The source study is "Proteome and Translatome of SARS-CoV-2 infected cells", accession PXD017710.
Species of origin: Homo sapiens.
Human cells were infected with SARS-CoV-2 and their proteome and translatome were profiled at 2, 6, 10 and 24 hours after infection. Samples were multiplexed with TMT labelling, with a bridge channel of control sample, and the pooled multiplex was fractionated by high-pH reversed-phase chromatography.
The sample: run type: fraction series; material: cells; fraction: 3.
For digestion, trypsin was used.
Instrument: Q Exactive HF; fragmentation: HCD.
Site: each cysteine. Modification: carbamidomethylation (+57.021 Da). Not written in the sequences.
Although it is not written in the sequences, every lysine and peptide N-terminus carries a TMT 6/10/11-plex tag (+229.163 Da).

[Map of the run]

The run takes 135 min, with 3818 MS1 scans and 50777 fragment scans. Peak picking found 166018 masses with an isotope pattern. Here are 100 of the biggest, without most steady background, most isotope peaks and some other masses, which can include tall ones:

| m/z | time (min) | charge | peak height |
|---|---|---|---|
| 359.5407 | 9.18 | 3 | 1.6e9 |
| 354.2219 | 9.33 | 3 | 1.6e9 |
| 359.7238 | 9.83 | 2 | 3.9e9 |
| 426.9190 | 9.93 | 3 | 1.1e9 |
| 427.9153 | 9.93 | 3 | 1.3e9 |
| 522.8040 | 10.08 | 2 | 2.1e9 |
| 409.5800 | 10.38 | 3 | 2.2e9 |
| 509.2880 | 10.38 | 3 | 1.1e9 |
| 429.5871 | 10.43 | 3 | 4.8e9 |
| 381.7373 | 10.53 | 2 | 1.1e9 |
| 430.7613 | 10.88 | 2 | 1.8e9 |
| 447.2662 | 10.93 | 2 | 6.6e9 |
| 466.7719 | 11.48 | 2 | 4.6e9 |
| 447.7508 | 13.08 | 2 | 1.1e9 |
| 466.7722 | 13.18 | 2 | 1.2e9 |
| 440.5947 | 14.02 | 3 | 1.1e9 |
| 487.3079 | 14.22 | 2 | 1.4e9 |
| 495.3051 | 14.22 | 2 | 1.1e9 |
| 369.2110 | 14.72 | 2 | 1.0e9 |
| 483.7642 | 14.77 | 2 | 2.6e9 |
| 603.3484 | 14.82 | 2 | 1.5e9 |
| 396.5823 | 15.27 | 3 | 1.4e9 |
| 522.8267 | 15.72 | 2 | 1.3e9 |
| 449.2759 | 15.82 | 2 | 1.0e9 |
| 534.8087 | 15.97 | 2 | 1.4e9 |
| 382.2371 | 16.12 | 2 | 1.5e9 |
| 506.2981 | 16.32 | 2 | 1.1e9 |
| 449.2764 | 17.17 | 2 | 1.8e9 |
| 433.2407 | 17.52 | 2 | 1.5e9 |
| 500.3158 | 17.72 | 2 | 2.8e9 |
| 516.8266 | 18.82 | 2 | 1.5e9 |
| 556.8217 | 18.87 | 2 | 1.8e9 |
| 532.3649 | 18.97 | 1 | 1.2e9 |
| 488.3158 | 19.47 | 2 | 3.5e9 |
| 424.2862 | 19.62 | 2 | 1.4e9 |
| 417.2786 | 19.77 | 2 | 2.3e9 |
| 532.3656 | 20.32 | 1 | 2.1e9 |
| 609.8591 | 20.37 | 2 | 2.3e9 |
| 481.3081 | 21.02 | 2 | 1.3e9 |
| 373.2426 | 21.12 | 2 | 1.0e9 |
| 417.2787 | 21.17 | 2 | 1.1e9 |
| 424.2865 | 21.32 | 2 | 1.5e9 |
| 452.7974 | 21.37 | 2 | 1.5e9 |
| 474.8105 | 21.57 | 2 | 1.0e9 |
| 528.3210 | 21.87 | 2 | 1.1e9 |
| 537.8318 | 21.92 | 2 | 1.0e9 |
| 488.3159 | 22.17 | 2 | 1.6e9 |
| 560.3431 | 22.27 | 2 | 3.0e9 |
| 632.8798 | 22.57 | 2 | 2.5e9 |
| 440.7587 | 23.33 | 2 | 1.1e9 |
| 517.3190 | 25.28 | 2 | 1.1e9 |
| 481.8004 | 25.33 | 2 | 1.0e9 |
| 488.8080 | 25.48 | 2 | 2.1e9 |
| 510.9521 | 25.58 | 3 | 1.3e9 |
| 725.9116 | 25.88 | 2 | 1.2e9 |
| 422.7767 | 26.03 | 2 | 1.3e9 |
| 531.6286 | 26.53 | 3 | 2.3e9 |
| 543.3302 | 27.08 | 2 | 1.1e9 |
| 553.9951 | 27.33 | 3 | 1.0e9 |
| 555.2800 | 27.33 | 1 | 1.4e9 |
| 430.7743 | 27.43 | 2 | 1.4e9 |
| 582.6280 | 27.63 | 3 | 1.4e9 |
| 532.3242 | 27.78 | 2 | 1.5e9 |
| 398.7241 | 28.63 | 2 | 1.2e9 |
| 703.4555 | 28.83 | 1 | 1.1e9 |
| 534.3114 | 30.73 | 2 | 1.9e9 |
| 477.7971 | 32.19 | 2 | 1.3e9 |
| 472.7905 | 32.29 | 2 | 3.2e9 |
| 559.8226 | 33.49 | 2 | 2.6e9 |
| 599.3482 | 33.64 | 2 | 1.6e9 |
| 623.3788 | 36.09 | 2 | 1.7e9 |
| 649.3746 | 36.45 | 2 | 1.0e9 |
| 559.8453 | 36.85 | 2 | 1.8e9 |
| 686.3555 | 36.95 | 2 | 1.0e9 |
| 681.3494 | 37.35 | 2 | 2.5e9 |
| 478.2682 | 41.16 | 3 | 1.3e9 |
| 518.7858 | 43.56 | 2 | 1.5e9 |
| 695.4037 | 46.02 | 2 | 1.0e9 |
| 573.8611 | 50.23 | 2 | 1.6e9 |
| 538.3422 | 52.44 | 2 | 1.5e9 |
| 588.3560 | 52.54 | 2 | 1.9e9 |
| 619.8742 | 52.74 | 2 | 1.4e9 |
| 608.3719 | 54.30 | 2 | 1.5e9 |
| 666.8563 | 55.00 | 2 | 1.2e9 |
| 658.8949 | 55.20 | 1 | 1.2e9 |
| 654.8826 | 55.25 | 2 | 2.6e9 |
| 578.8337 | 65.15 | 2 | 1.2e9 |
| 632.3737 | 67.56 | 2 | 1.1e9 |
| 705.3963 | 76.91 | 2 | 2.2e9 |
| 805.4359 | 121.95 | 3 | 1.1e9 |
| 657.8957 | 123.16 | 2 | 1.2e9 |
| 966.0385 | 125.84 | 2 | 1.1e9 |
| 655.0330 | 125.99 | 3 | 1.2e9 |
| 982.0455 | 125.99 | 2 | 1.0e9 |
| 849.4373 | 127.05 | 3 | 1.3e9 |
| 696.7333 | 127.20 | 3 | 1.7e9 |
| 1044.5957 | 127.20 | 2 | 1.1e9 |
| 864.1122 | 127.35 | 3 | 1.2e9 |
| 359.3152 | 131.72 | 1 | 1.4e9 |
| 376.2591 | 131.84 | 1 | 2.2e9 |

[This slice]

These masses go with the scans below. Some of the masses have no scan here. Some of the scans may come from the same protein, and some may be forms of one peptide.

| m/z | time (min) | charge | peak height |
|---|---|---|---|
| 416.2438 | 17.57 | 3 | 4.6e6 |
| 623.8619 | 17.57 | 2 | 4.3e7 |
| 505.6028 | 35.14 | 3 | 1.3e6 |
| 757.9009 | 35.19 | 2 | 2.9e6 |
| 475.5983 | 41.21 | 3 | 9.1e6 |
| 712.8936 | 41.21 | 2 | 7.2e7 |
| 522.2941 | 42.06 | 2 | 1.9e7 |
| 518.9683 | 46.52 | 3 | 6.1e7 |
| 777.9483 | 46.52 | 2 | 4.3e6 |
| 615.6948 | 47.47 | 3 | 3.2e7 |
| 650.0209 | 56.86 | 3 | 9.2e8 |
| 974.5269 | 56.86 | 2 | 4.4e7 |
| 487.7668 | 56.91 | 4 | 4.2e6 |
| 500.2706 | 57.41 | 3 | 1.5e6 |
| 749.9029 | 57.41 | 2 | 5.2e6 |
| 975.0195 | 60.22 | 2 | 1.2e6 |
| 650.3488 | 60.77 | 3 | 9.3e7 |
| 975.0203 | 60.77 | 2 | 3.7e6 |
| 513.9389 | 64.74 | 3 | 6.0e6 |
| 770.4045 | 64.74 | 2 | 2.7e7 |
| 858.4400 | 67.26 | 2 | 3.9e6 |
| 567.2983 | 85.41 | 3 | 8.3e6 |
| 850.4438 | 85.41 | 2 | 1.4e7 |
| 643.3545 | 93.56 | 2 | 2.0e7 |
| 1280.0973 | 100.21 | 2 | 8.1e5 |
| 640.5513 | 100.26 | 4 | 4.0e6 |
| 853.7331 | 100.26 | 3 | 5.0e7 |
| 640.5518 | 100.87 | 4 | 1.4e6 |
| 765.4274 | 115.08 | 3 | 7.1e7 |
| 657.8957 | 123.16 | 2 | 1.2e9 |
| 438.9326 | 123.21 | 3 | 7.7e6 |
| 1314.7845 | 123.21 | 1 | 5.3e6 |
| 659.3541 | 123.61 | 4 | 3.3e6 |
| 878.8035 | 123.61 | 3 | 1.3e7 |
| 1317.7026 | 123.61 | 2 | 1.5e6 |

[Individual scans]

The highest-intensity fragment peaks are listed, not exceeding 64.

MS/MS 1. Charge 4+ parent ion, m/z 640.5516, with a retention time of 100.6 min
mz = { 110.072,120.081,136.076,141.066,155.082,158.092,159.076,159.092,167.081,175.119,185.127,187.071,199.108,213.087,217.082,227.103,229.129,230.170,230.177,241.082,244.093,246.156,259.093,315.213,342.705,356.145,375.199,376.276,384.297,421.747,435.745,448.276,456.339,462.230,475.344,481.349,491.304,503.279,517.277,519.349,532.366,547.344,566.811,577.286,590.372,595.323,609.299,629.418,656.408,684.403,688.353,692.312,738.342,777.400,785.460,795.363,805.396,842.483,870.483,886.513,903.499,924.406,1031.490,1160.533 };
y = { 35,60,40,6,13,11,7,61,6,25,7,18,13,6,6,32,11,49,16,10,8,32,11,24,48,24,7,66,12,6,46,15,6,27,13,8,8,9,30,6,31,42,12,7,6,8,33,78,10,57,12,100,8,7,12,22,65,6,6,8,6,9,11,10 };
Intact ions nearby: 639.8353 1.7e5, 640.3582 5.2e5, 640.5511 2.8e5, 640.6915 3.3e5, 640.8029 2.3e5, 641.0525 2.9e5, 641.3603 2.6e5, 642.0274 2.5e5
Annotation:
| m/z | ion |
|---|---|
| 159.092 | imm W |
| 120.081 | imm F |
| 684.403 | b4 |
| 230.170 | intact tag |
| 342.705 | b4 2+ |
| 435.745 | b5 2+ |
| 547.344 | b3 |
| 136.076 | imm Y |
| 110.072 | imm H |
| 609.299 | y5 |
| 246.156 | y2 |
| 517.277 | b6 2+ |
| 462.230 | y4 |
| 175.119 | y1 |
| 795.363 | y7 |
| 187.071 | int GE |
| 448.276 | b2 |
| 688.353 | b10 2+ |
| 566.811 | b7 2+ |
| 259.093 | int EE |
| 158.092 | y1-NH3 |
| 229.129 | y2-NH3 |
| 241.082 | int EE-H2O |
| 656.408 | a4 |
| 924.406 | y8 |
| 738.342 | y6 |
| 244.093 | int GEG |
| 595.323 | b8 2+ |
| 375.199 | y3 |
| 159.076 | int GE-CO |
| 842.483 | a5 |
| 519.349 | a3 |
| 217.082 | int SE |
| 870.483 | b5 |
Candidates, best first: {"AFVHWYVGEGMEEGEFSEAR": "99%"}

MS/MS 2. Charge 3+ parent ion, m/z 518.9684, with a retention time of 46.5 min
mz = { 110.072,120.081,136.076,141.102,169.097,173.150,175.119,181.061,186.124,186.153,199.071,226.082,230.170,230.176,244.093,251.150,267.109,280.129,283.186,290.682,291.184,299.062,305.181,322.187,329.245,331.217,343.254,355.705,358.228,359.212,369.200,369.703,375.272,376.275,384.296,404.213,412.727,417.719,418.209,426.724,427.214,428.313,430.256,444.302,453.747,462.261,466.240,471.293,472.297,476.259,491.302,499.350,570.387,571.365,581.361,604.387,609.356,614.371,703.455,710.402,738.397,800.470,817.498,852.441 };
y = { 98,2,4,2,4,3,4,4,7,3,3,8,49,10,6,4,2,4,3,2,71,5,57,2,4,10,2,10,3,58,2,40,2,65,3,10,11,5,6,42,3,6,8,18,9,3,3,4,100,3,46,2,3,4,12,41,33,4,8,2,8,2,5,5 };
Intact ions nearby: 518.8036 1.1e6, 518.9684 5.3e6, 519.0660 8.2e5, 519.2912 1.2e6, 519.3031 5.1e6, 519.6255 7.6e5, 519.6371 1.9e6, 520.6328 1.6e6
Annotation:
| m/z | ion |
|---|---|
| 472.297 | b2 |
| 110.072 | imm H |
| 376.275 | y1 |
| 359.212 | b1 |
| 305.181 | b3 2+ |
| 230.170 | intact tag |
| 491.302 | y2 |
| 426.724 | b5 2+ |
| 604.387 | y3 |
| 369.703 | b4 2+ |
| 609.356 | b3 |
| 444.302 | a2 |
| 581.361 | a3 |
| 331.217 | a1 |
| 703.455 | y4 |
| 226.082 | int EN-H2O |
| 738.397 | b4 |
| 244.093 | int EN |
| 418.209 | b5-NH3 2+ |
| 852.441 | b5 |
| 417.719 | b5-H2O 2+ |
| 817.498 | y5 |
| 251.150 | int LH |
| 476.259 | b6 2+ |
| 800.470 | y5-NH3 |
| 267.109 | int HE |
| 710.402 | a4 |
Candidates, best first: {"ELHENVLDK": "99%"}

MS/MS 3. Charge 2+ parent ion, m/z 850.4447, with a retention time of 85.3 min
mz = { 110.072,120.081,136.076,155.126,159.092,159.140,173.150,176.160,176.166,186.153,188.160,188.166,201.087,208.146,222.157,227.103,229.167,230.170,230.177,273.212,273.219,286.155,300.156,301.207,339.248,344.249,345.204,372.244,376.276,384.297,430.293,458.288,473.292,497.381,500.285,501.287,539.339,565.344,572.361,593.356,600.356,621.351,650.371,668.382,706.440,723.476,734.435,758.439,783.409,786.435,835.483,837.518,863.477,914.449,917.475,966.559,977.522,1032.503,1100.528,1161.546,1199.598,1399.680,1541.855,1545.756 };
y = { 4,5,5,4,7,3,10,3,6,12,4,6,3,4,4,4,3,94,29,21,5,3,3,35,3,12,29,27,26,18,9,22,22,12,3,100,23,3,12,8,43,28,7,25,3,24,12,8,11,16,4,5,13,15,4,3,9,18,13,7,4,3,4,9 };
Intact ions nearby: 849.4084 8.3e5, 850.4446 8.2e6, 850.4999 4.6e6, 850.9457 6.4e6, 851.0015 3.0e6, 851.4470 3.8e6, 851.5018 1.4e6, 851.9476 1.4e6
Annotation:
| m/z | ion |
|---|---|
| 501.287 | b3 |
| 230.170 | intact tag |
| 600.356 | b4 |
| 301.207 | b1 |
| 372.244 | b2 |
| 376.276 | y1 |
| 668.382 | y3 |
| 539.339 | y2 |
| 473.292 | a3 |
| 273.212 | a1 |
| 1032.503 | b7 |
| 786.435 | b5 |
| 914.449 | y5 |
| 1100.528 | y6 |
| 572.361 | a4 |
| 344.249 | a2 |
| 783.409 | y4 |
| 758.439 | a5 |
| 159.092 | imm W |
| 1161.546 | b8 |
| 650.371 | y3-H2O |
| 136.076 | imm Y |
| 917.475 | b6 |
| 1199.598 | y7 |
| 201.087 | int AE |
| 300.156 | int AEV |
| 1399.680 | y9 |
| 286.155 | int VW |
Candidates, best first: {"AAEVWMDEYK": "99%"}

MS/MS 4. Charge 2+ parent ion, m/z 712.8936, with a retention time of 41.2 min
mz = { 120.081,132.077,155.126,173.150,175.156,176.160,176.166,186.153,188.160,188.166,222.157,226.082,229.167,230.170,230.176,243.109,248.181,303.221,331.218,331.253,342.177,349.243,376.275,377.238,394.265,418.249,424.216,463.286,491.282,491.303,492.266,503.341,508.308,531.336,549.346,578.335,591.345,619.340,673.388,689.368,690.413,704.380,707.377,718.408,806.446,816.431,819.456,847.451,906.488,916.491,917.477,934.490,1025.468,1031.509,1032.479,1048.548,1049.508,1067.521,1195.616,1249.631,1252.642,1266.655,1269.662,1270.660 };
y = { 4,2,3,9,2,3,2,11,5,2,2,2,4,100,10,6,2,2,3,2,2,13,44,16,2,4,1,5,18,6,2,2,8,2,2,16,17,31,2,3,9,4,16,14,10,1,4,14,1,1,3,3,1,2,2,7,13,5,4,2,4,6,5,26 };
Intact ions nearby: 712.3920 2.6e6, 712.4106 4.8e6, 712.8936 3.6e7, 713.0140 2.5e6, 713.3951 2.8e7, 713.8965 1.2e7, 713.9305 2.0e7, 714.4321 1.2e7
Annotation:
| m/z | ion |
|---|---|
| 230.170 | intact tag |
| 376.275 | y1 |
| 619.340 | b3 |
| 491.282 | b2 |
| 591.345 | a3 |
| 578.335 | y3 |
| 707.377 | y4 |
| 377.238 | b1 |
| 847.451 | b5 |
| 718.408 | b4 |
| 349.243 | a1 |
| 1049.508 | b7 |
| 806.446 | y5 |
| 690.413 | a4 |
| 1048.548 | y7 |
| 243.109 | int NQ |
| 491.303 | y2 |
| 463.286 | a2 |
| 704.380 | precursor-NH3 2+ |
| 120.081 | imm F |
| 819.456 | a5 |
| 934.490 | b6 |
| 689.368 | y4-H2O |
| 917.477 | y6-NH3 |
| 1032.479 | b7-NH3 |
| 342.177 | int NQV |
| 906.488 | a6 |
| 916.491 | y6-H2O |
Candidates, best first: {"FNQVESDK": "99%"}

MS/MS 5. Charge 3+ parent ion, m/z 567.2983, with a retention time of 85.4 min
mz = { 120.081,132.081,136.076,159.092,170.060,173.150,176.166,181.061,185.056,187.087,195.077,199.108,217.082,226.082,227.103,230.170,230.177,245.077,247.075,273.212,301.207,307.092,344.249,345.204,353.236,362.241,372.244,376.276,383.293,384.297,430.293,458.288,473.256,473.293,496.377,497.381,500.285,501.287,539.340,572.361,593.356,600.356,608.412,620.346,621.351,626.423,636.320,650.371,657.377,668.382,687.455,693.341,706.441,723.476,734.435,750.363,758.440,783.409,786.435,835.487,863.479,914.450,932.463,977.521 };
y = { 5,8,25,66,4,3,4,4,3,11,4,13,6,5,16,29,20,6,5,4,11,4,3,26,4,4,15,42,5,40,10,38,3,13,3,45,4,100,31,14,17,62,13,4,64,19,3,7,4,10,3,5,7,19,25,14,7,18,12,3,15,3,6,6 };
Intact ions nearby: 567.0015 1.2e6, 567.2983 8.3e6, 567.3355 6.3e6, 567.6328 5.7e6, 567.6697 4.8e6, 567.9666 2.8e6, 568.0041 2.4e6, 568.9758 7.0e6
Same neutral mass as scan 3, at another charge and at about the same time. Recurring here: that scan's b3, b4, b5, y1, y2, y3, y4 and y5.
Annotation:
| m/z | ion |
|---|---|
| 501.287 | b3 |
| 159.092 | imm W |
| 600.356 | b4 |
| 376.276 | y1 |
| 539.340 | y2 |
| 230.170 | intact tag |
| 136.076 | imm Y |
| 783.409 | y4 |
| 372.244 | b2 |
| 572.361 | a4 |
| 473.293 | a3 |
| 786.435 | b5 |
| 301.207 | b1 |
| 668.382 | y3 |
| 650.371 | y3-H2O |
| 758.440 | a5 |
| 217.082 | int DE-CO |
| 245.077 | int DE |
| 247.075 | int MD |
| 273.212 | a1 |
| 344.249 | a2 |
| 914.450 | y5 |
Candidates, best first: {"AAEVWMDEYK": "99%"}

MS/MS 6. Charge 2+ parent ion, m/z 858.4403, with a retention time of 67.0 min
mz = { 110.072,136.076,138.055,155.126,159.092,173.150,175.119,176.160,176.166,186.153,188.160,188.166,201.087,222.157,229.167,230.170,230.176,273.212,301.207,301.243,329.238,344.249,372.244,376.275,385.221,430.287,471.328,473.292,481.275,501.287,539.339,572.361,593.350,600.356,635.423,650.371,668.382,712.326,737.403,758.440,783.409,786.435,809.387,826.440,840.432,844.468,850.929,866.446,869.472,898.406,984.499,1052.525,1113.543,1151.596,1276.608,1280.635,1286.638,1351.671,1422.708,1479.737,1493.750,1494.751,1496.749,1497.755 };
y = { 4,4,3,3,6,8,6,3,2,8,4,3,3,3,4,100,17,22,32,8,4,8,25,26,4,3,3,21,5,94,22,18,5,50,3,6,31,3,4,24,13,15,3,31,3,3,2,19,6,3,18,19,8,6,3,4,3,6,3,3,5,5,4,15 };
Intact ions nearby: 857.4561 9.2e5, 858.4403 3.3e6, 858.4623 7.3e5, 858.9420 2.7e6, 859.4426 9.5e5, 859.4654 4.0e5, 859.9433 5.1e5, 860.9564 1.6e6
Against scan 3, this peptide measures about 15.99 Da heavier. The peaks in common include scan 3's b2, b3, b4, b5, y1, y2, y3 and y4.
Annotation:
| m/z | ion |
|---|---|
| 230.170 | intact tag |
| 501.287 | b3 |
| 600.356 | b4 |
| 301.207 | b1 |
| 668.382 | y3 |
| 826.440 | precursor-CH4SO 2+ |
| 376.275 | y1 |
| 372.244 | b2 |
| 758.440 | a5 |
| 273.212 | a1 |
| 539.339 | y2 |
| 473.292 | a3 |
| 1052.525 | y6-CH4SO |
| 866.446 | y5-CH4SO |
| 984.499 | b7-CH4SO |
| 572.361 | a4 |
| 786.435 | b5 |
| 783.409 | y4 |
| 1113.543 | b8-CH4SO |
| 344.249 | a2 |
| 1351.671 | y9-CH4SO |
| 1151.596 | y7-CH4SO |
| 650.371 | y3-H2O |
| 159.092 | imm W |
| 869.472 | b6-CH4SO |
| 136.076 | imm Y |
| 1280.635 | y8-CH4SO |
| 201.087 | int AE |
| 1276.608 | b9-CH4SO |
Candidates, best first: {"AAEVWM[Oxidation]DEYK": "99%"}

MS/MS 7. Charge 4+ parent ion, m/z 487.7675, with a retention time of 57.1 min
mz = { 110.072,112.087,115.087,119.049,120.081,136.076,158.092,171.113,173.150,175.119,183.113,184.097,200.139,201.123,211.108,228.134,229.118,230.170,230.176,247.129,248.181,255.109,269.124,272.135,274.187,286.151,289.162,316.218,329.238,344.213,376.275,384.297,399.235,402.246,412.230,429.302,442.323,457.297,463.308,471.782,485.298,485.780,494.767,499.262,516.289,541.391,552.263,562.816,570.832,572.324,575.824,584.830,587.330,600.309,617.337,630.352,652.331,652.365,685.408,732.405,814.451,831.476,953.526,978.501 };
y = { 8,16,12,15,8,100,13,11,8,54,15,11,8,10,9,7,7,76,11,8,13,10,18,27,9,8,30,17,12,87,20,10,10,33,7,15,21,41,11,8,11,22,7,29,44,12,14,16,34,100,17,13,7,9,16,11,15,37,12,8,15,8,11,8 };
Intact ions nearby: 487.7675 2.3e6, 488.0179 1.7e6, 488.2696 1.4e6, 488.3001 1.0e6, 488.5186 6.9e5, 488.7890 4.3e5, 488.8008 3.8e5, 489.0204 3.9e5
Annotation:
| m/z | ion |
|---|---|
| 572.324 | b3 |
| 136.076 | imm Y |
| 344.213 | b1 |
| 230.170 | intact tag |
| 175.119 | y1 |
| 516.289 | y4 |
| 457.297 | b2 |
| 402.246 | y3 |
| 289.162 | y2 |
| 499.262 | y4-NH3 |
| 272.135 | y2-NH3 |
| 485.780 | b6 2+ |
| 575.824 | b8-H2O 2+ |
| 316.218 | a1 |
| 112.087 | imm R-NH3 |
| 617.337 | y5 |
| 814.451 | b5 |
| 429.302 | a2 |
| 158.092 | y1-NH3 |
| 584.830 | b8 2+ |
| 685.408 | b4 |
| 953.526 | b6-NH3 |
| 201.123 | int LD-CO |
| 399.235 | int IER |
| 600.309 | y5-NH3 |
| 200.139 | int NL-CO |
| 978.501 | y8 |
| 286.151 | int ER |
| 229.118 | int LD |
| 228.134 | int NL |
Candidates, best first: {"NLDIERPTYTNLNR": "99%"}

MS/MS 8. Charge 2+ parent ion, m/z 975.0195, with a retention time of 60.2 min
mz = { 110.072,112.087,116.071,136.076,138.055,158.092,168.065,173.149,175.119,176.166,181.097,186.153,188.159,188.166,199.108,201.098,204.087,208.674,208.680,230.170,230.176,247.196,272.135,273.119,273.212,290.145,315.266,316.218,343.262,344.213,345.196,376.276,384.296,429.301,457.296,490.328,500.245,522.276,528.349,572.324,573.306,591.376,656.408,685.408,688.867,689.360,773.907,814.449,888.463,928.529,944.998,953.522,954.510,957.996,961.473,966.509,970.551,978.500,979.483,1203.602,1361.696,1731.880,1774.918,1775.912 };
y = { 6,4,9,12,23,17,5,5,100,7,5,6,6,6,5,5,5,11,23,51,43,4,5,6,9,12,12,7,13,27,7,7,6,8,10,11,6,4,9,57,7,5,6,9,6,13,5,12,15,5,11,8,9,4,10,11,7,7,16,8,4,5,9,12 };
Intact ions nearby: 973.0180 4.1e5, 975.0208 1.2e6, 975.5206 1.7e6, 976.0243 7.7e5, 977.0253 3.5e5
Against scan 7, the neutral mass is about 0.98 Da heavier. Recurring here: scan 7's b1, b2, b3, b4, b5 and y1. Moved by the same mass: scan 7's y2 to 290.145, y8 to 979.483.
Annotation:
| m/z | ion |
|---|---|
| 175.119 | y1 |
| 572.324 | b3 |
| 230.170 | intact tag |
| 344.213 | b1 |
| 158.092 | y1-NH3 |
| 979.483 | y8 |
| 689.360 | y11 2+ |
| 1775.912 | b13 isotope |
| 290.145 | y2 |
| 814.449 | b5 |
| 136.076 | imm Y |
| 966.509 | precursor-NH3 2+ |
| 457.296 | b2 |
| 961.473 | y8-H2O |
| 1774.918 | b13 |
| 685.408 | b4 |
| 429.301 | a2 |
| 953.522 | b6-NH3 |
| 970.551 | b6 |
| 316.218 | a1 |
| 273.119 | y2-NH3 |
| 500.245 | y4-NH3 |
| 181.097 | int PT-H2O |
| 272.135 | y2-H2O |
| 773.907 | b11 2+ |
| 199.108 | int PT |
| 112.087 | imm R-NH3 |
Candidates, best first: {"NLDIERPTYTNLN[Deamidated]R": "99%"}

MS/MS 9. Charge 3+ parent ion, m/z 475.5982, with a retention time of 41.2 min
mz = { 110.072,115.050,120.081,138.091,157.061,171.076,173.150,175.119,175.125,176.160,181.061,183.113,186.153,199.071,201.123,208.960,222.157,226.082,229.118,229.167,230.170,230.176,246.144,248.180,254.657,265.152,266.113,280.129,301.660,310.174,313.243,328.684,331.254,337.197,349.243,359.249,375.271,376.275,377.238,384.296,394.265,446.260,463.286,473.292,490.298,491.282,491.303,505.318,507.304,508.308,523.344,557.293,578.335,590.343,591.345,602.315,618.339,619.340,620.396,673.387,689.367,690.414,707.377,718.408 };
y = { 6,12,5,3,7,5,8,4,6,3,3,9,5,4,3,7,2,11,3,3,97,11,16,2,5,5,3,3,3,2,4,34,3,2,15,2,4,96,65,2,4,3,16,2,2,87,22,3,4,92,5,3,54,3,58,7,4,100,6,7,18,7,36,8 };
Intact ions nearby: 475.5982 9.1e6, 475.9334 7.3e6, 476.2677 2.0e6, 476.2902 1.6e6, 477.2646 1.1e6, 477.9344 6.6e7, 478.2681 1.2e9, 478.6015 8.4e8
Same neutral mass as scan 4, in a different charge state and at about the same time. Shared peaks include that scan's b1, b2, b3, b4, y1, y2, y3 and y4.
Annotation:
| m/z | ion |
|---|---|
| 619.340 | b3 |
| 230.170 | intact tag |
| 376.275 | y1 |
| 491.282 | b2 |
| 377.238 | b1 |
| 591.345 | a3 |
| 578.335 | y3 |
| 707.377 | y4 |
| 491.303 | y2 |
| 689.367 | y4-H2O |
| 463.286 | a2 |
| 349.243 | a1 |
| 718.408 | b4 |
| 602.315 | b3-NH3 |
| 690.414 | a4 |
| 120.081 | imm F |
| 201.123 | int VE-CO |
| 229.118 | int VE |
| 359.249 | y1-NH3 |
| 473.292 | y2-H2O |
Candidates, best first: {"FNQVESDK": "99%"}

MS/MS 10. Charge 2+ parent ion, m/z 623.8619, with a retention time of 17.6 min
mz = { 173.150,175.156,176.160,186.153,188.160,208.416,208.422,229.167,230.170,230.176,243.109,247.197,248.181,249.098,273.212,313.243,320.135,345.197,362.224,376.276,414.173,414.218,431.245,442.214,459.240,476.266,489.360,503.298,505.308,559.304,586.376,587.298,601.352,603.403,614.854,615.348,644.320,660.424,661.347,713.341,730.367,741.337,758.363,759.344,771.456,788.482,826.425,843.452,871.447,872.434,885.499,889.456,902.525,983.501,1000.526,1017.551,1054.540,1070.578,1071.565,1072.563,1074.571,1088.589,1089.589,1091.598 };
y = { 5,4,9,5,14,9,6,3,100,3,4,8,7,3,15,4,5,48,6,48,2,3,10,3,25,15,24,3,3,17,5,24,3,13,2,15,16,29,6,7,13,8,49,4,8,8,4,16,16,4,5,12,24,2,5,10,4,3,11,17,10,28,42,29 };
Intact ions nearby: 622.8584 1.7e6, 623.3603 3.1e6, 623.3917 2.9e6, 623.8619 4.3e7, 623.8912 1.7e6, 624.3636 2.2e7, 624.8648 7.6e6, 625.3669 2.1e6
Annotation:
| m/z | ion |
|---|---|
| 230.170 | intact tag |
| 758.363 | b5 |
| 376.276 | y1 |
| 345.197 | b1 |
| 660.424 | y4 |
| 459.240 | b2 |
| 902.525 | y6 |
| 587.298 | b3 |
| 489.360 | y2 |
| 559.304 | a3 |
| 644.320 | b4 |
| 843.452 | a6 |
| 871.447 | b6 |
| 615.348 | precursor-NH3 2+ |
| 603.403 | y3 |
| 730.367 | a5 |
| 431.245 | a2 |
| 771.456 | y5-NH3 |
| 788.482 | y5 |
| 741.337 | b5-NH3 |
| 885.499 | y6-NH3 |
| 586.376 | y3-NH3 |
| 243.109 | int NQ |
| 442.214 | b2-NH3 |
| 414.173 | int NQGN |
| 614.854 | precursor-H2O 2+ |
Candidates, best first: {"DNQGNLK": "99%"}

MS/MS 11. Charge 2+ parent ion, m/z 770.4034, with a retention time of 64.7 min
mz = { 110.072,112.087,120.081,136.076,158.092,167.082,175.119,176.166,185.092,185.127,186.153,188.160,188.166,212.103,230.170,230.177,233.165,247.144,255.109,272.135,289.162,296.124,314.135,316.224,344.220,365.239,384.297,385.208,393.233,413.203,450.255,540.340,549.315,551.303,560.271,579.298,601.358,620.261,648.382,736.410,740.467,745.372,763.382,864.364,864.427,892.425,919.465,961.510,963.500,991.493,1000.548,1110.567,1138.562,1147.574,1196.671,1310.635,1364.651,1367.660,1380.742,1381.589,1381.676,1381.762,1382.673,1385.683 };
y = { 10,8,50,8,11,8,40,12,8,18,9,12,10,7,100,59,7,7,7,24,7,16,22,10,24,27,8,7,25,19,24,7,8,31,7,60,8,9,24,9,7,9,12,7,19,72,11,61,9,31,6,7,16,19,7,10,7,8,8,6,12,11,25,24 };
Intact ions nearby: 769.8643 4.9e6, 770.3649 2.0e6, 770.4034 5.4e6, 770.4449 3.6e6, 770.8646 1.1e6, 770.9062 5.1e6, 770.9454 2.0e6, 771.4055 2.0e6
Annotation:
| m/z | ion |
|---|---|
| 230.170 | intact tag |
| 892.425 | b6 |
| 961.510 | y8 |
| 579.298 | b3 |
| 120.081 | imm F |
| 175.119 | y1 |
| 991.493 | b7 |
| 551.303 | a3 |
| 365.239 | a1 |
| 393.233 | b1 |
| 648.382 | y5 |
| 272.135 | y2-NH3 |
| 450.255 | b2 |
| 314.135 | int EPS |
| 1147.574 | y10 |
| 864.427 | a6 |
| 413.203 | int PSEV |
| 296.124 | int EPS-H2O |
| 1138.562 | b8 |
| 763.382 | b5 |
| 158.092 | y1-NH3 |
| 745.372 | b5-H2O |
| 963.500 | a7 |
| 549.315 | y4 |
| 167.082 | int PS-H2O |
| 112.087 | imm R-NH3 |
| 185.092 | int PS |
| 136.076 | imm Y |
| 560.271 | int PSEVF |
| 289.162 | y2 |
| 247.144 | int VF |
| 1110.567 | a8 |
Candidates, best first: {"YGEPSEVFINR": "99%"}

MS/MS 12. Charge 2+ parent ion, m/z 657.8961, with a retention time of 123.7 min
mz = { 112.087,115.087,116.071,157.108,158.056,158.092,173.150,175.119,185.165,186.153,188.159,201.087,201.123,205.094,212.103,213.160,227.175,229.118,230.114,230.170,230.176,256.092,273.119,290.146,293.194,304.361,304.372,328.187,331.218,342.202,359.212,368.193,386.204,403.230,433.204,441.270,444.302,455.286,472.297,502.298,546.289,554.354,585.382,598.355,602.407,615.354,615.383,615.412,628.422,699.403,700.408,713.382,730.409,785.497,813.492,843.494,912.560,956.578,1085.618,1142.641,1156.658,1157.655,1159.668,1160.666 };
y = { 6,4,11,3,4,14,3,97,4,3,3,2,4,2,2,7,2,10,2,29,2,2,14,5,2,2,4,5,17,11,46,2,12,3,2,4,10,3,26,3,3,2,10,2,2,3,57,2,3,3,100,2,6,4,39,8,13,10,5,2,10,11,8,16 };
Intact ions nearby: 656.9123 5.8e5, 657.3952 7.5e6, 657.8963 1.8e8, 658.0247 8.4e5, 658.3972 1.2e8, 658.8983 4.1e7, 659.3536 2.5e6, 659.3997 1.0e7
Annotation:
| m/z | ion |
|---|---|
| 700.408 | b4 |
| 175.119 | y1 |
| 615.383 | y5 |
| 359.212 | b1 |
| 813.492 | b5 |
| 230.170 | intact tag |
| 472.297 | b2 |
| 331.218 | a1 |
| 158.092 | y1-NH3 |
| 273.119 | y2-NH3 |
| 912.560 | b6 |
| 386.204 | y3-NH3 |
| 342.202 | int IID |
| 444.302 | a2 |
| 956.578 | y8 |
| 229.118 | int ID |
| 585.382 | b3 |
| 843.494 | y7 |
| 213.160 | int LV |
| 112.087 | imm R-NH3 |
| 730.409 | y6 |
| 290.146 | y2 |
| 328.187 | int DLV |
| 185.165 | int LV-CO |
| 201.123 | int ID-CO |
| 785.497 | a5 |
| 441.270 | int IDLV |
| 403.230 | y3 |
| 502.298 | y4 |
| 455.286 | int IIDL |
| 157.108 | y1-H2O |
| 713.382 | y6-NH3 |
| 227.175 | int II |
| 598.355 | y5-NH3 |
Candidates, best first: {"EIIDLVLDR": "99%"}

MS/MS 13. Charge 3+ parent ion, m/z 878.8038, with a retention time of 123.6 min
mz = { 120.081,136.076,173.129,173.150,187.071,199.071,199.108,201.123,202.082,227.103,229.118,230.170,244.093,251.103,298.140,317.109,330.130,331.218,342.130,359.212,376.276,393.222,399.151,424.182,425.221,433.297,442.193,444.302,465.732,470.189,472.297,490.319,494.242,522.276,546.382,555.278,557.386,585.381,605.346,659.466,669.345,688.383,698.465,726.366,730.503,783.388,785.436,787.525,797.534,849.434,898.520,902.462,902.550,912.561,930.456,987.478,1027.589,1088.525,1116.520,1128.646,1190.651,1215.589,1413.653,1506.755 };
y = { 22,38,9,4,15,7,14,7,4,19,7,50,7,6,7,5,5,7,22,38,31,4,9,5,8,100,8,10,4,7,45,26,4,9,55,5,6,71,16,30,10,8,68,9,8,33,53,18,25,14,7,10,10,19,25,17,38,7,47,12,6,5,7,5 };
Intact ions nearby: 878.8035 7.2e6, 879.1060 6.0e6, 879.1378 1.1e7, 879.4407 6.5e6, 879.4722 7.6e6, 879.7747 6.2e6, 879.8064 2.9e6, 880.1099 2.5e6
Annotation:
| m/z | ion |
|---|---|
| 433.297 | y2 |
| 585.381 | b3 |
| 698.465 | b4 |
| 546.382 | y3 |
| 230.170 | intact tag |
| 472.297 | b2 |
| 136.076 | imm Y |
| 1027.589 | b7 |
| 359.212 | b1 |
| 376.276 | y1 |
| 659.466 | y4 |
| 797.534 | b5 |
| 342.130 | int DPE |
| 227.103 | int PE |
| 912.561 | b6 |
| 787.525 | y6 |
| 199.108 | int PE-CO |
| 1128.646 | y9 |
| 444.302 | a2 |
| 902.550 | y7 |
| 399.151 | int PEDG |
| 730.503 | y5 |
| 331.218 | a1 |
| 470.189 | int PEDGA |
| 244.093 | int DGA |
| 557.386 | a3 |
| 251.103 | int YS |
| 1190.651 | b8 |
| 1506.755 | b11 |
| 330.130 | int VDD |
| 317.109 | int SND |
| 202.082 | int SN |
Candidates, best first: {"EIILVDDYSNDPEDGALLGK": "99%"}

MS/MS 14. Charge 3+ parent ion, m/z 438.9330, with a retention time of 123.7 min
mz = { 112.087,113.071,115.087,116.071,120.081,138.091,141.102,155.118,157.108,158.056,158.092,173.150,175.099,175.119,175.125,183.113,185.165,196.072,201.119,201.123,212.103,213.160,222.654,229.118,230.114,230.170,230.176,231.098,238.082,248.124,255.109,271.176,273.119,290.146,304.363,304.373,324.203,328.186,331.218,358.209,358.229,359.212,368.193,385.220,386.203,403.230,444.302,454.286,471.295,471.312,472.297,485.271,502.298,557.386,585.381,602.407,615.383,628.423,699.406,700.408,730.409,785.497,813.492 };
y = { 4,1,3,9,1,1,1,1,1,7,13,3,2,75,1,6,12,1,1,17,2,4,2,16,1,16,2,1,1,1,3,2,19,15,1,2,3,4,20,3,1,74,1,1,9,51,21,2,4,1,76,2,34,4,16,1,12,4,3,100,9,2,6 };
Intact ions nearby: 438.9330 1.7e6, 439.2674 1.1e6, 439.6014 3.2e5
The same neutral mass as scan 12, in a different charge state and at about the same time. Shared peaks include that scan's b4, b5, y1, y2, y3, y4, y5 and y6.
Annotation:
| m/z | ion |
|---|---|
| 700.408 | b4 |
| 472.297 | b2 |
| 175.119 | y1 |
| 359.212 | b1 |
| 403.230 | y3 |
| 502.298 | y4 |
| 444.302 | a2 |
| 331.218 | a1 |
| 273.119 | y2-NH3 |
| 201.123 | int ID-CO |
| 230.170 | intact tag |
| 585.381 | b3 |
| 229.118 | int ID |
| 290.146 | y2 |
| 158.092 | y1-NH3 |
| 185.165 | int LV-CO |
| 615.383 | y5 |
| 386.203 | y3-NH3 |
| 730.409 | y6 |
| 813.492 | b5 |
| 112.087 | imm R-NH3 |
| 213.160 | int LV |
| 328.186 | int DLV |
| 557.386 | a3 |
| 485.271 | y4-NH3 |
| 785.497 | a5 |
| 454.286 | b2-H2O |
| 157.108 | y1-H2O |
| 385.220 | y3-H2O |
Candidates, best first: {"EIIDLVLDR": "99%"}

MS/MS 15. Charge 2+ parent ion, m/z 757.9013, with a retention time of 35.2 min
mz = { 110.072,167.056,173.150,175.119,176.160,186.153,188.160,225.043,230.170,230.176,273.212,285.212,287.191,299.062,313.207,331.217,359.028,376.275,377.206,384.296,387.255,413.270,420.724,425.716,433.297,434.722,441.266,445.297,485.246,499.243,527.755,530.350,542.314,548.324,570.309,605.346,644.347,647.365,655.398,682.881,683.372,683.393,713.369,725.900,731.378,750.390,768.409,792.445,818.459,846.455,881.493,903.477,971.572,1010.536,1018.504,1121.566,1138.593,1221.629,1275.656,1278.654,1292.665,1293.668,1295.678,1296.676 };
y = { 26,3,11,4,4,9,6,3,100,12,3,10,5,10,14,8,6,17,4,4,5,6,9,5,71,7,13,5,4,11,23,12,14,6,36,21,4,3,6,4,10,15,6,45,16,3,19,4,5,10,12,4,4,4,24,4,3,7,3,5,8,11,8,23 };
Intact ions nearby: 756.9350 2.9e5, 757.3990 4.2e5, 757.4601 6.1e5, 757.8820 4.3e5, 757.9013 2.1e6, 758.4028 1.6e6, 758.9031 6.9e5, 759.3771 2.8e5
Annotation:
| m/z | ion |
|---|---|
| 230.170 | intact tag |
| 433.297 | y2 |
| 725.900 | precursor-CH4SO 2+ |
| 570.309 | b3-CH4SO |
| 1018.504 | b7-CH4SO |
| 605.346 | y4 |
| 768.409 | y5 |
| 376.275 | y1 |
| 683.393 | b4-CH4SO |
| 441.266 | b2-CH4SO |
| 881.493 | y6 |
| 846.455 | b5-CH4SO |
| 548.324 | y3 |
| 903.477 | b6-CH4SO |
| 377.206 | b1 |
| 1010.536 | y7 |
| 1121.566 | y8-NH3 |
| 1138.593 | y8 |
Candidates, best first: {"M[Oxidation]QELYGDGK": "99%"}

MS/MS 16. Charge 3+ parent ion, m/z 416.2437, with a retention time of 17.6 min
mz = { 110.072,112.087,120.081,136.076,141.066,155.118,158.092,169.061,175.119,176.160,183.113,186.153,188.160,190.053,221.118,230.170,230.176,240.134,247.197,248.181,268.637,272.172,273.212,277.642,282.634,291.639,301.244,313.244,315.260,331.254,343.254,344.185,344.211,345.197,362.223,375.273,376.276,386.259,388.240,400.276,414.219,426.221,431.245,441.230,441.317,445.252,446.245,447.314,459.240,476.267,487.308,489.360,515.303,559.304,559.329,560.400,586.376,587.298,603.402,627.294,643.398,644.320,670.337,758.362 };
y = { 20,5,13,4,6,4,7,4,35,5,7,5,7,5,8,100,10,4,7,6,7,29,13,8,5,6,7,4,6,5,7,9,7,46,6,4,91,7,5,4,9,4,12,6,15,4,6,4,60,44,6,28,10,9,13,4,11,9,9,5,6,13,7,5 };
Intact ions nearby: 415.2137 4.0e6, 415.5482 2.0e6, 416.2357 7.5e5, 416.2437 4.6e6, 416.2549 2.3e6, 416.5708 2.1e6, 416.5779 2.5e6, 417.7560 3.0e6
The same neutral mass as scan 10, in a different charge state and at about the same time. Recurring here: that scan's b1, b2, b3, b4, b5, y1, y2 and y3.
Annotation:
| m/z | ion |
|---|---|
| 230.170 | intact tag |
| 376.276 | y1 |
| 459.240 | b2 |
| 345.197 | b1 |
| 489.360 | y2 |
| 644.320 | b4 |
| 431.245 | a2 |
| 586.376 | y3-NH3 |
| 587.298 | b3 |
| 603.402 | y3 |
| 559.304 | a3 |
| 643.398 | y4-NH3 |
| 441.230 | b2-H2O |
| 758.362 | b5 |
| 627.294 | b4-NH3 |
Candidates, best first: {"DNQGNLK": "99%"}

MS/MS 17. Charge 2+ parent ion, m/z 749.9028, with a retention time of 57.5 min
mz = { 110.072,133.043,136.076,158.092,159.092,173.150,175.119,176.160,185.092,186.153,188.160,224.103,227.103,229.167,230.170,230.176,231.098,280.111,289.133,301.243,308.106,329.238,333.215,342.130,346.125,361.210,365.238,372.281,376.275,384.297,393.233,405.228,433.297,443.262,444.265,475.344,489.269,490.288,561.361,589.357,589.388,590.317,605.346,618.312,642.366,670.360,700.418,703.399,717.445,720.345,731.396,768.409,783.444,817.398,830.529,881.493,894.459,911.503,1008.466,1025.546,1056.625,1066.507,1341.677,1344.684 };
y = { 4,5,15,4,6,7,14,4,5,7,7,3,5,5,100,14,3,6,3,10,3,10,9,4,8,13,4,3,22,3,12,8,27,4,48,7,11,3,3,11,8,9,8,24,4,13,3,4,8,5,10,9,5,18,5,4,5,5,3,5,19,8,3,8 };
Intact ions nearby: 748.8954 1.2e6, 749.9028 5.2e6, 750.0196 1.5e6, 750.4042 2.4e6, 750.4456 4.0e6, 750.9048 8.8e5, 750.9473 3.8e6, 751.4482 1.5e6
Compared with scan 15, this peptide measures about 16.00 Da lighter. Recurring here: that scan's y1, y2, y4, y5 and y6. Moved by the same mass: scan 15's b1 to 361.210.
Annotation:
| m/z | ion |
|---|---|
| 230.170 | intact tag |
| 433.297 | y2 |
| 618.312 | b3 |
| 376.275 | y1 |
| 136.076 | imm Y |
| 361.210 | b1 |
| 489.269 | b2 |
| 731.396 | b4 |
| 333.215 | a1 |
| 768.409 | y5 |
| 590.317 | a3 |
| 605.346 | y4 |
| 1066.507 | b7 |
| 894.459 | b5 |
| 703.399 | a4 |
| 881.493 | y6 |
Candidates, best first: {"MQELYGDGK": "99%"}

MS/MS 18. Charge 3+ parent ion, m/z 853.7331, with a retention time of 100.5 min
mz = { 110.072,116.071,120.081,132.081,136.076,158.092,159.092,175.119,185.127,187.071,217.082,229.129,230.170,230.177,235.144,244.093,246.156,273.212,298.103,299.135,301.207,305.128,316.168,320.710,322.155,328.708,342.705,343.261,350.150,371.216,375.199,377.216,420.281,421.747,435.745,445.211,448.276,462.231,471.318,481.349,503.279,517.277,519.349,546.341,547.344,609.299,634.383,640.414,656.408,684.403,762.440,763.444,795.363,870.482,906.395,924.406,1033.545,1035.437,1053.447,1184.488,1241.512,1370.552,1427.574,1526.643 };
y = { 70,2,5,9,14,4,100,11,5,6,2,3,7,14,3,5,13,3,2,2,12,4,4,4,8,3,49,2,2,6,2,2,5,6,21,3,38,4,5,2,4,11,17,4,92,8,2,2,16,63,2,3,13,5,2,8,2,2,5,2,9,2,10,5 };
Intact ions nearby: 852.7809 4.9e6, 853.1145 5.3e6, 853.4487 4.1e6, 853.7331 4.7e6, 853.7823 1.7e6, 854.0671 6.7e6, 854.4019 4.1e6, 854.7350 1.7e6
The same neutral mass as scan 1, at another charge and at about the same time. Recurring here: that scan's b6 2+, y1, y2, y3, y4, y5, y7 and y8.
Annotation:
| m/z | ion |
|---|---|
| 159.092 | imm W |
| 547.344 | b3 |
| 110.072 | imm H |
| 684.403 | b4 |
| 342.705 | b4 2+ |
| 448.276 | b2 |
| 435.745 | b5 2+ |
| 519.349 | a3 |
| 656.408 | a4 |
| 136.076 | imm Y |
| 246.156 | y2 |
| 795.363 | y7 |
| 301.207 | b1 |
| 175.119 | y1 |
| 517.277 | b6 2+ |
| 1427.574 | y13 |
| 1241.512 | y11 |
| 609.299 | y5 |
| 322.155 | int WY-CO |
| 924.406 | y8 |
| 230.170 | intact tag |
| 187.071 | int GE |
| 1526.643 | y14 |
| 420.281 | a2 |
| 244.093 | int GEG |
| 1053.447 | y9 |
| 120.081 | imm F |
| 870.482 | b5 |
| 158.092 | y1-NH3 |
| 462.231 | y4 |
| 229.129 | y2-NH3 |
| 273.212 | a1 |
| 1184.488 | y10 |
| 1033.545 | b6 |
| 350.150 | int WY |
| 906.395 | y8-H2O |
| 1370.552 | y12 |
| 375.199 | y3 |
| 217.082 | int SE |
| 1035.437 | y9-H2O |
Candidates, best first: {"AFVHWYVGEGMEEGEFSEAR": "99%"}

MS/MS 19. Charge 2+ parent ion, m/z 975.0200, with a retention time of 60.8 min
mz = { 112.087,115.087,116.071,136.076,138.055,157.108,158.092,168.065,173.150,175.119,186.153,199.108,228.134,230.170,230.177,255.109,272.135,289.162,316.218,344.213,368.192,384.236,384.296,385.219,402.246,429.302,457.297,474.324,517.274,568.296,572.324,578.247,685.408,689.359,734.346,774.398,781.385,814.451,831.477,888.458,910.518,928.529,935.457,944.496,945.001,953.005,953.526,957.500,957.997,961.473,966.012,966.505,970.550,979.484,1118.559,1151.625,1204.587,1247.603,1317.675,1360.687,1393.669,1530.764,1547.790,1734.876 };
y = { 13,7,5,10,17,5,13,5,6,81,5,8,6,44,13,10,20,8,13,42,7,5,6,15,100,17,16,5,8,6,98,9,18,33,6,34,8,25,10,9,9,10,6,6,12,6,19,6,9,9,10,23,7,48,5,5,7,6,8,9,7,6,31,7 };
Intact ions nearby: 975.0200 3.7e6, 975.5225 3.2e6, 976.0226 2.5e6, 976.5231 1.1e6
Same precursor as scan 8. A modification may sit on another residue here, which would move the fragments between the two sites. Shared peaks include that scan's b2, b3, b4, b5, b6, y1, y8 and y11 2+.
Annotation:
| m/z | ion |
|---|---|
| 402.246 | y3 |
| 572.324 | b3 |
| 175.119 | y1 |
| 979.484 | y8 |
| 230.170 | intact tag |
| 344.213 | b1 |
| 774.398 | b11 2+ |
| 689.359 | y11 2+ |
| 1547.790 | b11 |
| 814.451 | b5 |
| 966.505 | precursor-NH3 2+ |
| 272.135 | y2-NH3 |
| 953.526 | b6-NH3 |
| 685.408 | b4 |
| 429.302 | a2 |
| 457.297 | b2 |
| 385.219 | y3-NH3 |
| 316.218 | a1 |
| 158.092 | y1-NH3 |
| 112.087 | imm R-NH3 |
| 966.012 | precursor-H2O 2+ |
| 136.076 | imm Y |
| 961.473 | y8-H2O |
| 1360.687 | y11-NH3 |
| 578.247 | int PTYTN[Deamidated] |
| 289.162 | y2 |
| 517.274 | y4 |
| 199.108 | int PT |
| 781.385 | y6 |
| 970.550 | b6 |
| 1530.764 | b11-NH3 |
| 228.134 | int LN |
| 1247.603 | y10-NH3 |
| 568.296 | y9 2+ |
| 1118.559 | y9-NH3 |
| 157.108 | y1-H2O |
| 1151.625 | b8-NH3 |
| 384.236 | y3-H2O |
Candidates, best first: {"NLDIERPTYTN[Deamidated]LNR": "99%"}

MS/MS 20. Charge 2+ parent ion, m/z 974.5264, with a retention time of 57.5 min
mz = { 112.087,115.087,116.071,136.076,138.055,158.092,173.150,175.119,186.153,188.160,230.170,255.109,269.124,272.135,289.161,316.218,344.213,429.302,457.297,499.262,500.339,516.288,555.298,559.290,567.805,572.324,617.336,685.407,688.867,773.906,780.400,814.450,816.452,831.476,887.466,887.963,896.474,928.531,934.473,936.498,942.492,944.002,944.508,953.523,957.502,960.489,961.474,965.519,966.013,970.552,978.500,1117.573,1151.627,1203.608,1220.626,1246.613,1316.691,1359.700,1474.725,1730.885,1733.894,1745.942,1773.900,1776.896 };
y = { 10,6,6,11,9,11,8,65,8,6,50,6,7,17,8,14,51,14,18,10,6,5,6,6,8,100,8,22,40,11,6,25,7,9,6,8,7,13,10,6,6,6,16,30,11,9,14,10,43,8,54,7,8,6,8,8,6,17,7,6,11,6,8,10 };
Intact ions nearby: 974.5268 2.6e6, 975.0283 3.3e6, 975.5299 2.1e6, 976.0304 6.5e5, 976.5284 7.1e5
The same neutral mass as scan 7, at another charge and at about the same time. Shared peaks include that scan's b3, b4, b5, y1, y2, y4, y5 and y8.
Annotation:
| m/z | ion |
|---|---|
| 572.324 | b3 |
| 175.119 | y1 |
| 978.500 | y8 |
| 344.213 | b1 |
| 230.170 | intact tag |
| 966.013 | precursor-NH3 2+ |
| 688.867 | y11 2+ |
| 953.523 | b6-NH3 |
| 814.450 | b5 |
| 685.407 | b4 |
| 457.297 | b2 |
| 272.135 | y2-NH3 |
| 1359.700 | y11-NH3 |
| 316.218 | a1 |
| 961.474 | y8-NH3 |
| 429.302 | a2 |
| 773.906 | b11 2+ |
| 158.092 | y1-NH3 |
| 136.076 | imm Y |
| 112.087 | imm R-NH3 |
| 965.519 | precursor-H2O 2+ |
| 499.262 | y4-NH3 |
| 960.489 | y8-H2O |
| 887.963 | b13 2+ isotope |
| 567.805 | y9 2+ |
| 289.161 | y2 |
| 970.552 | b6 |
| 617.336 | y5 |
| 1151.627 | b8-NH3 |
| 1246.613 | y10-NH3 |
| 1117.573 | y9-NH3 |
| 1474.725 | y12-NH3 |
| 780.400 | y6 |
| 887.466 | b13 2+ |
| 555.298 | b3-NH3 |
| 559.290 | y9-NH3 2+ |
| 516.288 | y4 |
Candidates, best first: {"NLDIERPTYTNLNR": "99%"}

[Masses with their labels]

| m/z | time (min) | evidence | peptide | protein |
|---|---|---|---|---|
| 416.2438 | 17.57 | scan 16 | DNQGNLK | HTATSF1 |
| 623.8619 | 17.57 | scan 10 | DNQGNLK | HTATSF1 |
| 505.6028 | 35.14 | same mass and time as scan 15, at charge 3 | M[Oxidation]QELYGDGK | HTATSF1 |
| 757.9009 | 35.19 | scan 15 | M[Oxidation]QELYGDGK | HTATSF1 |
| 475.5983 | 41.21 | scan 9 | FNQVESDK | GALNT2 |
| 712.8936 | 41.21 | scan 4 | FNQVESDK | GALNT2 |
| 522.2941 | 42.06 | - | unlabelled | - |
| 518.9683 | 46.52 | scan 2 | ELHENVLDK | HTATSF1 |
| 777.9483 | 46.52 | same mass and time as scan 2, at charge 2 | ELHENVLDK | HTATSF1 |
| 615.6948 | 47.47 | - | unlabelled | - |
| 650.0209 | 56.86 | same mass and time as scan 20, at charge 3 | NLDIERPTYTNLNR | TUBA1A (or a close relative) |
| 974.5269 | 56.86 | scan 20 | NLDIERPTYTNLNR | TUBA1A (or a close relative) |
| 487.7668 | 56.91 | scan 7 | NLDIERPTYTNLNR | TUBA1A (or a close relative) |
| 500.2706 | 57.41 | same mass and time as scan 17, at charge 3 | MQELYGDGK | HTATSF1 |
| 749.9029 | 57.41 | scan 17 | MQELYGDGK | HTATSF1 |
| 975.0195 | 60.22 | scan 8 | NLDIERPTYTNLN[Deamidated]R | TUBA1A (or a close relative) |
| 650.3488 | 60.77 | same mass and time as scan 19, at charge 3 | NLDIERPTYTN[Deamidated]LNR | TUBA1A (or a close relative) |
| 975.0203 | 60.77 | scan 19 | NLDIERPTYTN[Deamidated]LNR | TUBA1A (or a close relative) |
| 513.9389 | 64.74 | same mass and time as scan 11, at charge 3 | YGEPSEVFINR | PSPC1 |
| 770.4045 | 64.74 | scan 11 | YGEPSEVFINR | PSPC1 |
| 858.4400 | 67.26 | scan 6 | AAEVWM[Oxidation]DEYK | GALNT2 (or a close relative) |
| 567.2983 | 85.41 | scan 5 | AAEVWMDEYK | GALNT2 (or a close relative) |
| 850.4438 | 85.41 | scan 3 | AAEVWMDEYK | GALNT2 (or a close relative) |
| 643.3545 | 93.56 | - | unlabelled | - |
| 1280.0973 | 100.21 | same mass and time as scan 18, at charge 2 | AFVHWYVGEGMEEGEFSEAR | TUBA1A (or a close relative) |
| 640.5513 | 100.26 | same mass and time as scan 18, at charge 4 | AFVHWYVGEGMEEGEFSEAR | TUBA1A (or a close relative) |
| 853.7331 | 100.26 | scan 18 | AFVHWYVGEGMEEGEFSEAR | TUBA1A (or a close relative) |
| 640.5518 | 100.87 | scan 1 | AFVHWYVGEGMEEGEFSEAR | TUBA1A (or a close relative) |
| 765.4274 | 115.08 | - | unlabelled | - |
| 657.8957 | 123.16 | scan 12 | EIIDLVLDR | TUBA1A (or a close relative) |
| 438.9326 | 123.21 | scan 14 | EIIDLVLDR | TUBA1A (or a close relative) |
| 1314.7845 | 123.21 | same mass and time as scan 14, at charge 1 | EIIDLVLDR | TUBA1A (or a close relative) |
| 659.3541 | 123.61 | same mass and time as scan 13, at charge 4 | EIILVDDYSNDPEDGALLGK | GALNT2 |
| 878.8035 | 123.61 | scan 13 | EIILVDDYSNDPEDGALLGK | GALNT2 |
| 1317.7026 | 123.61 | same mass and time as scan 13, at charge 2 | EIILVDDYSNDPEDGALLGK | GALNT2 |

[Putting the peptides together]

- Scans 1, 7, 8, 12, 14, 18, 19 and 20: 3 peptides of Tubulin alpha-1A chain (TUBA1A, Q71U36). These scans cover residues 113-121, 216-229 and 403-422 of its 451 residues. Each could also come from a close relative.
- Scans 2, 10, 15, 16 and 17: 3 peptides of 17S U2 SnRNP complex component HTATSF1 (HTATSF1, O43719). These scans cover residues 18-26, 175-181 and 582-590 of its 755 residues.
- Scans 3, 4, 5, 6, 9 and 13: 3 peptides of Polypeptide N-acetylgalactosaminyltransferase 2 (GALNT2, Q10471). These scans cover residues 104-111, 170-189 and 384-393 of its 571 residues. 1 of the peptides could also come from a close relative.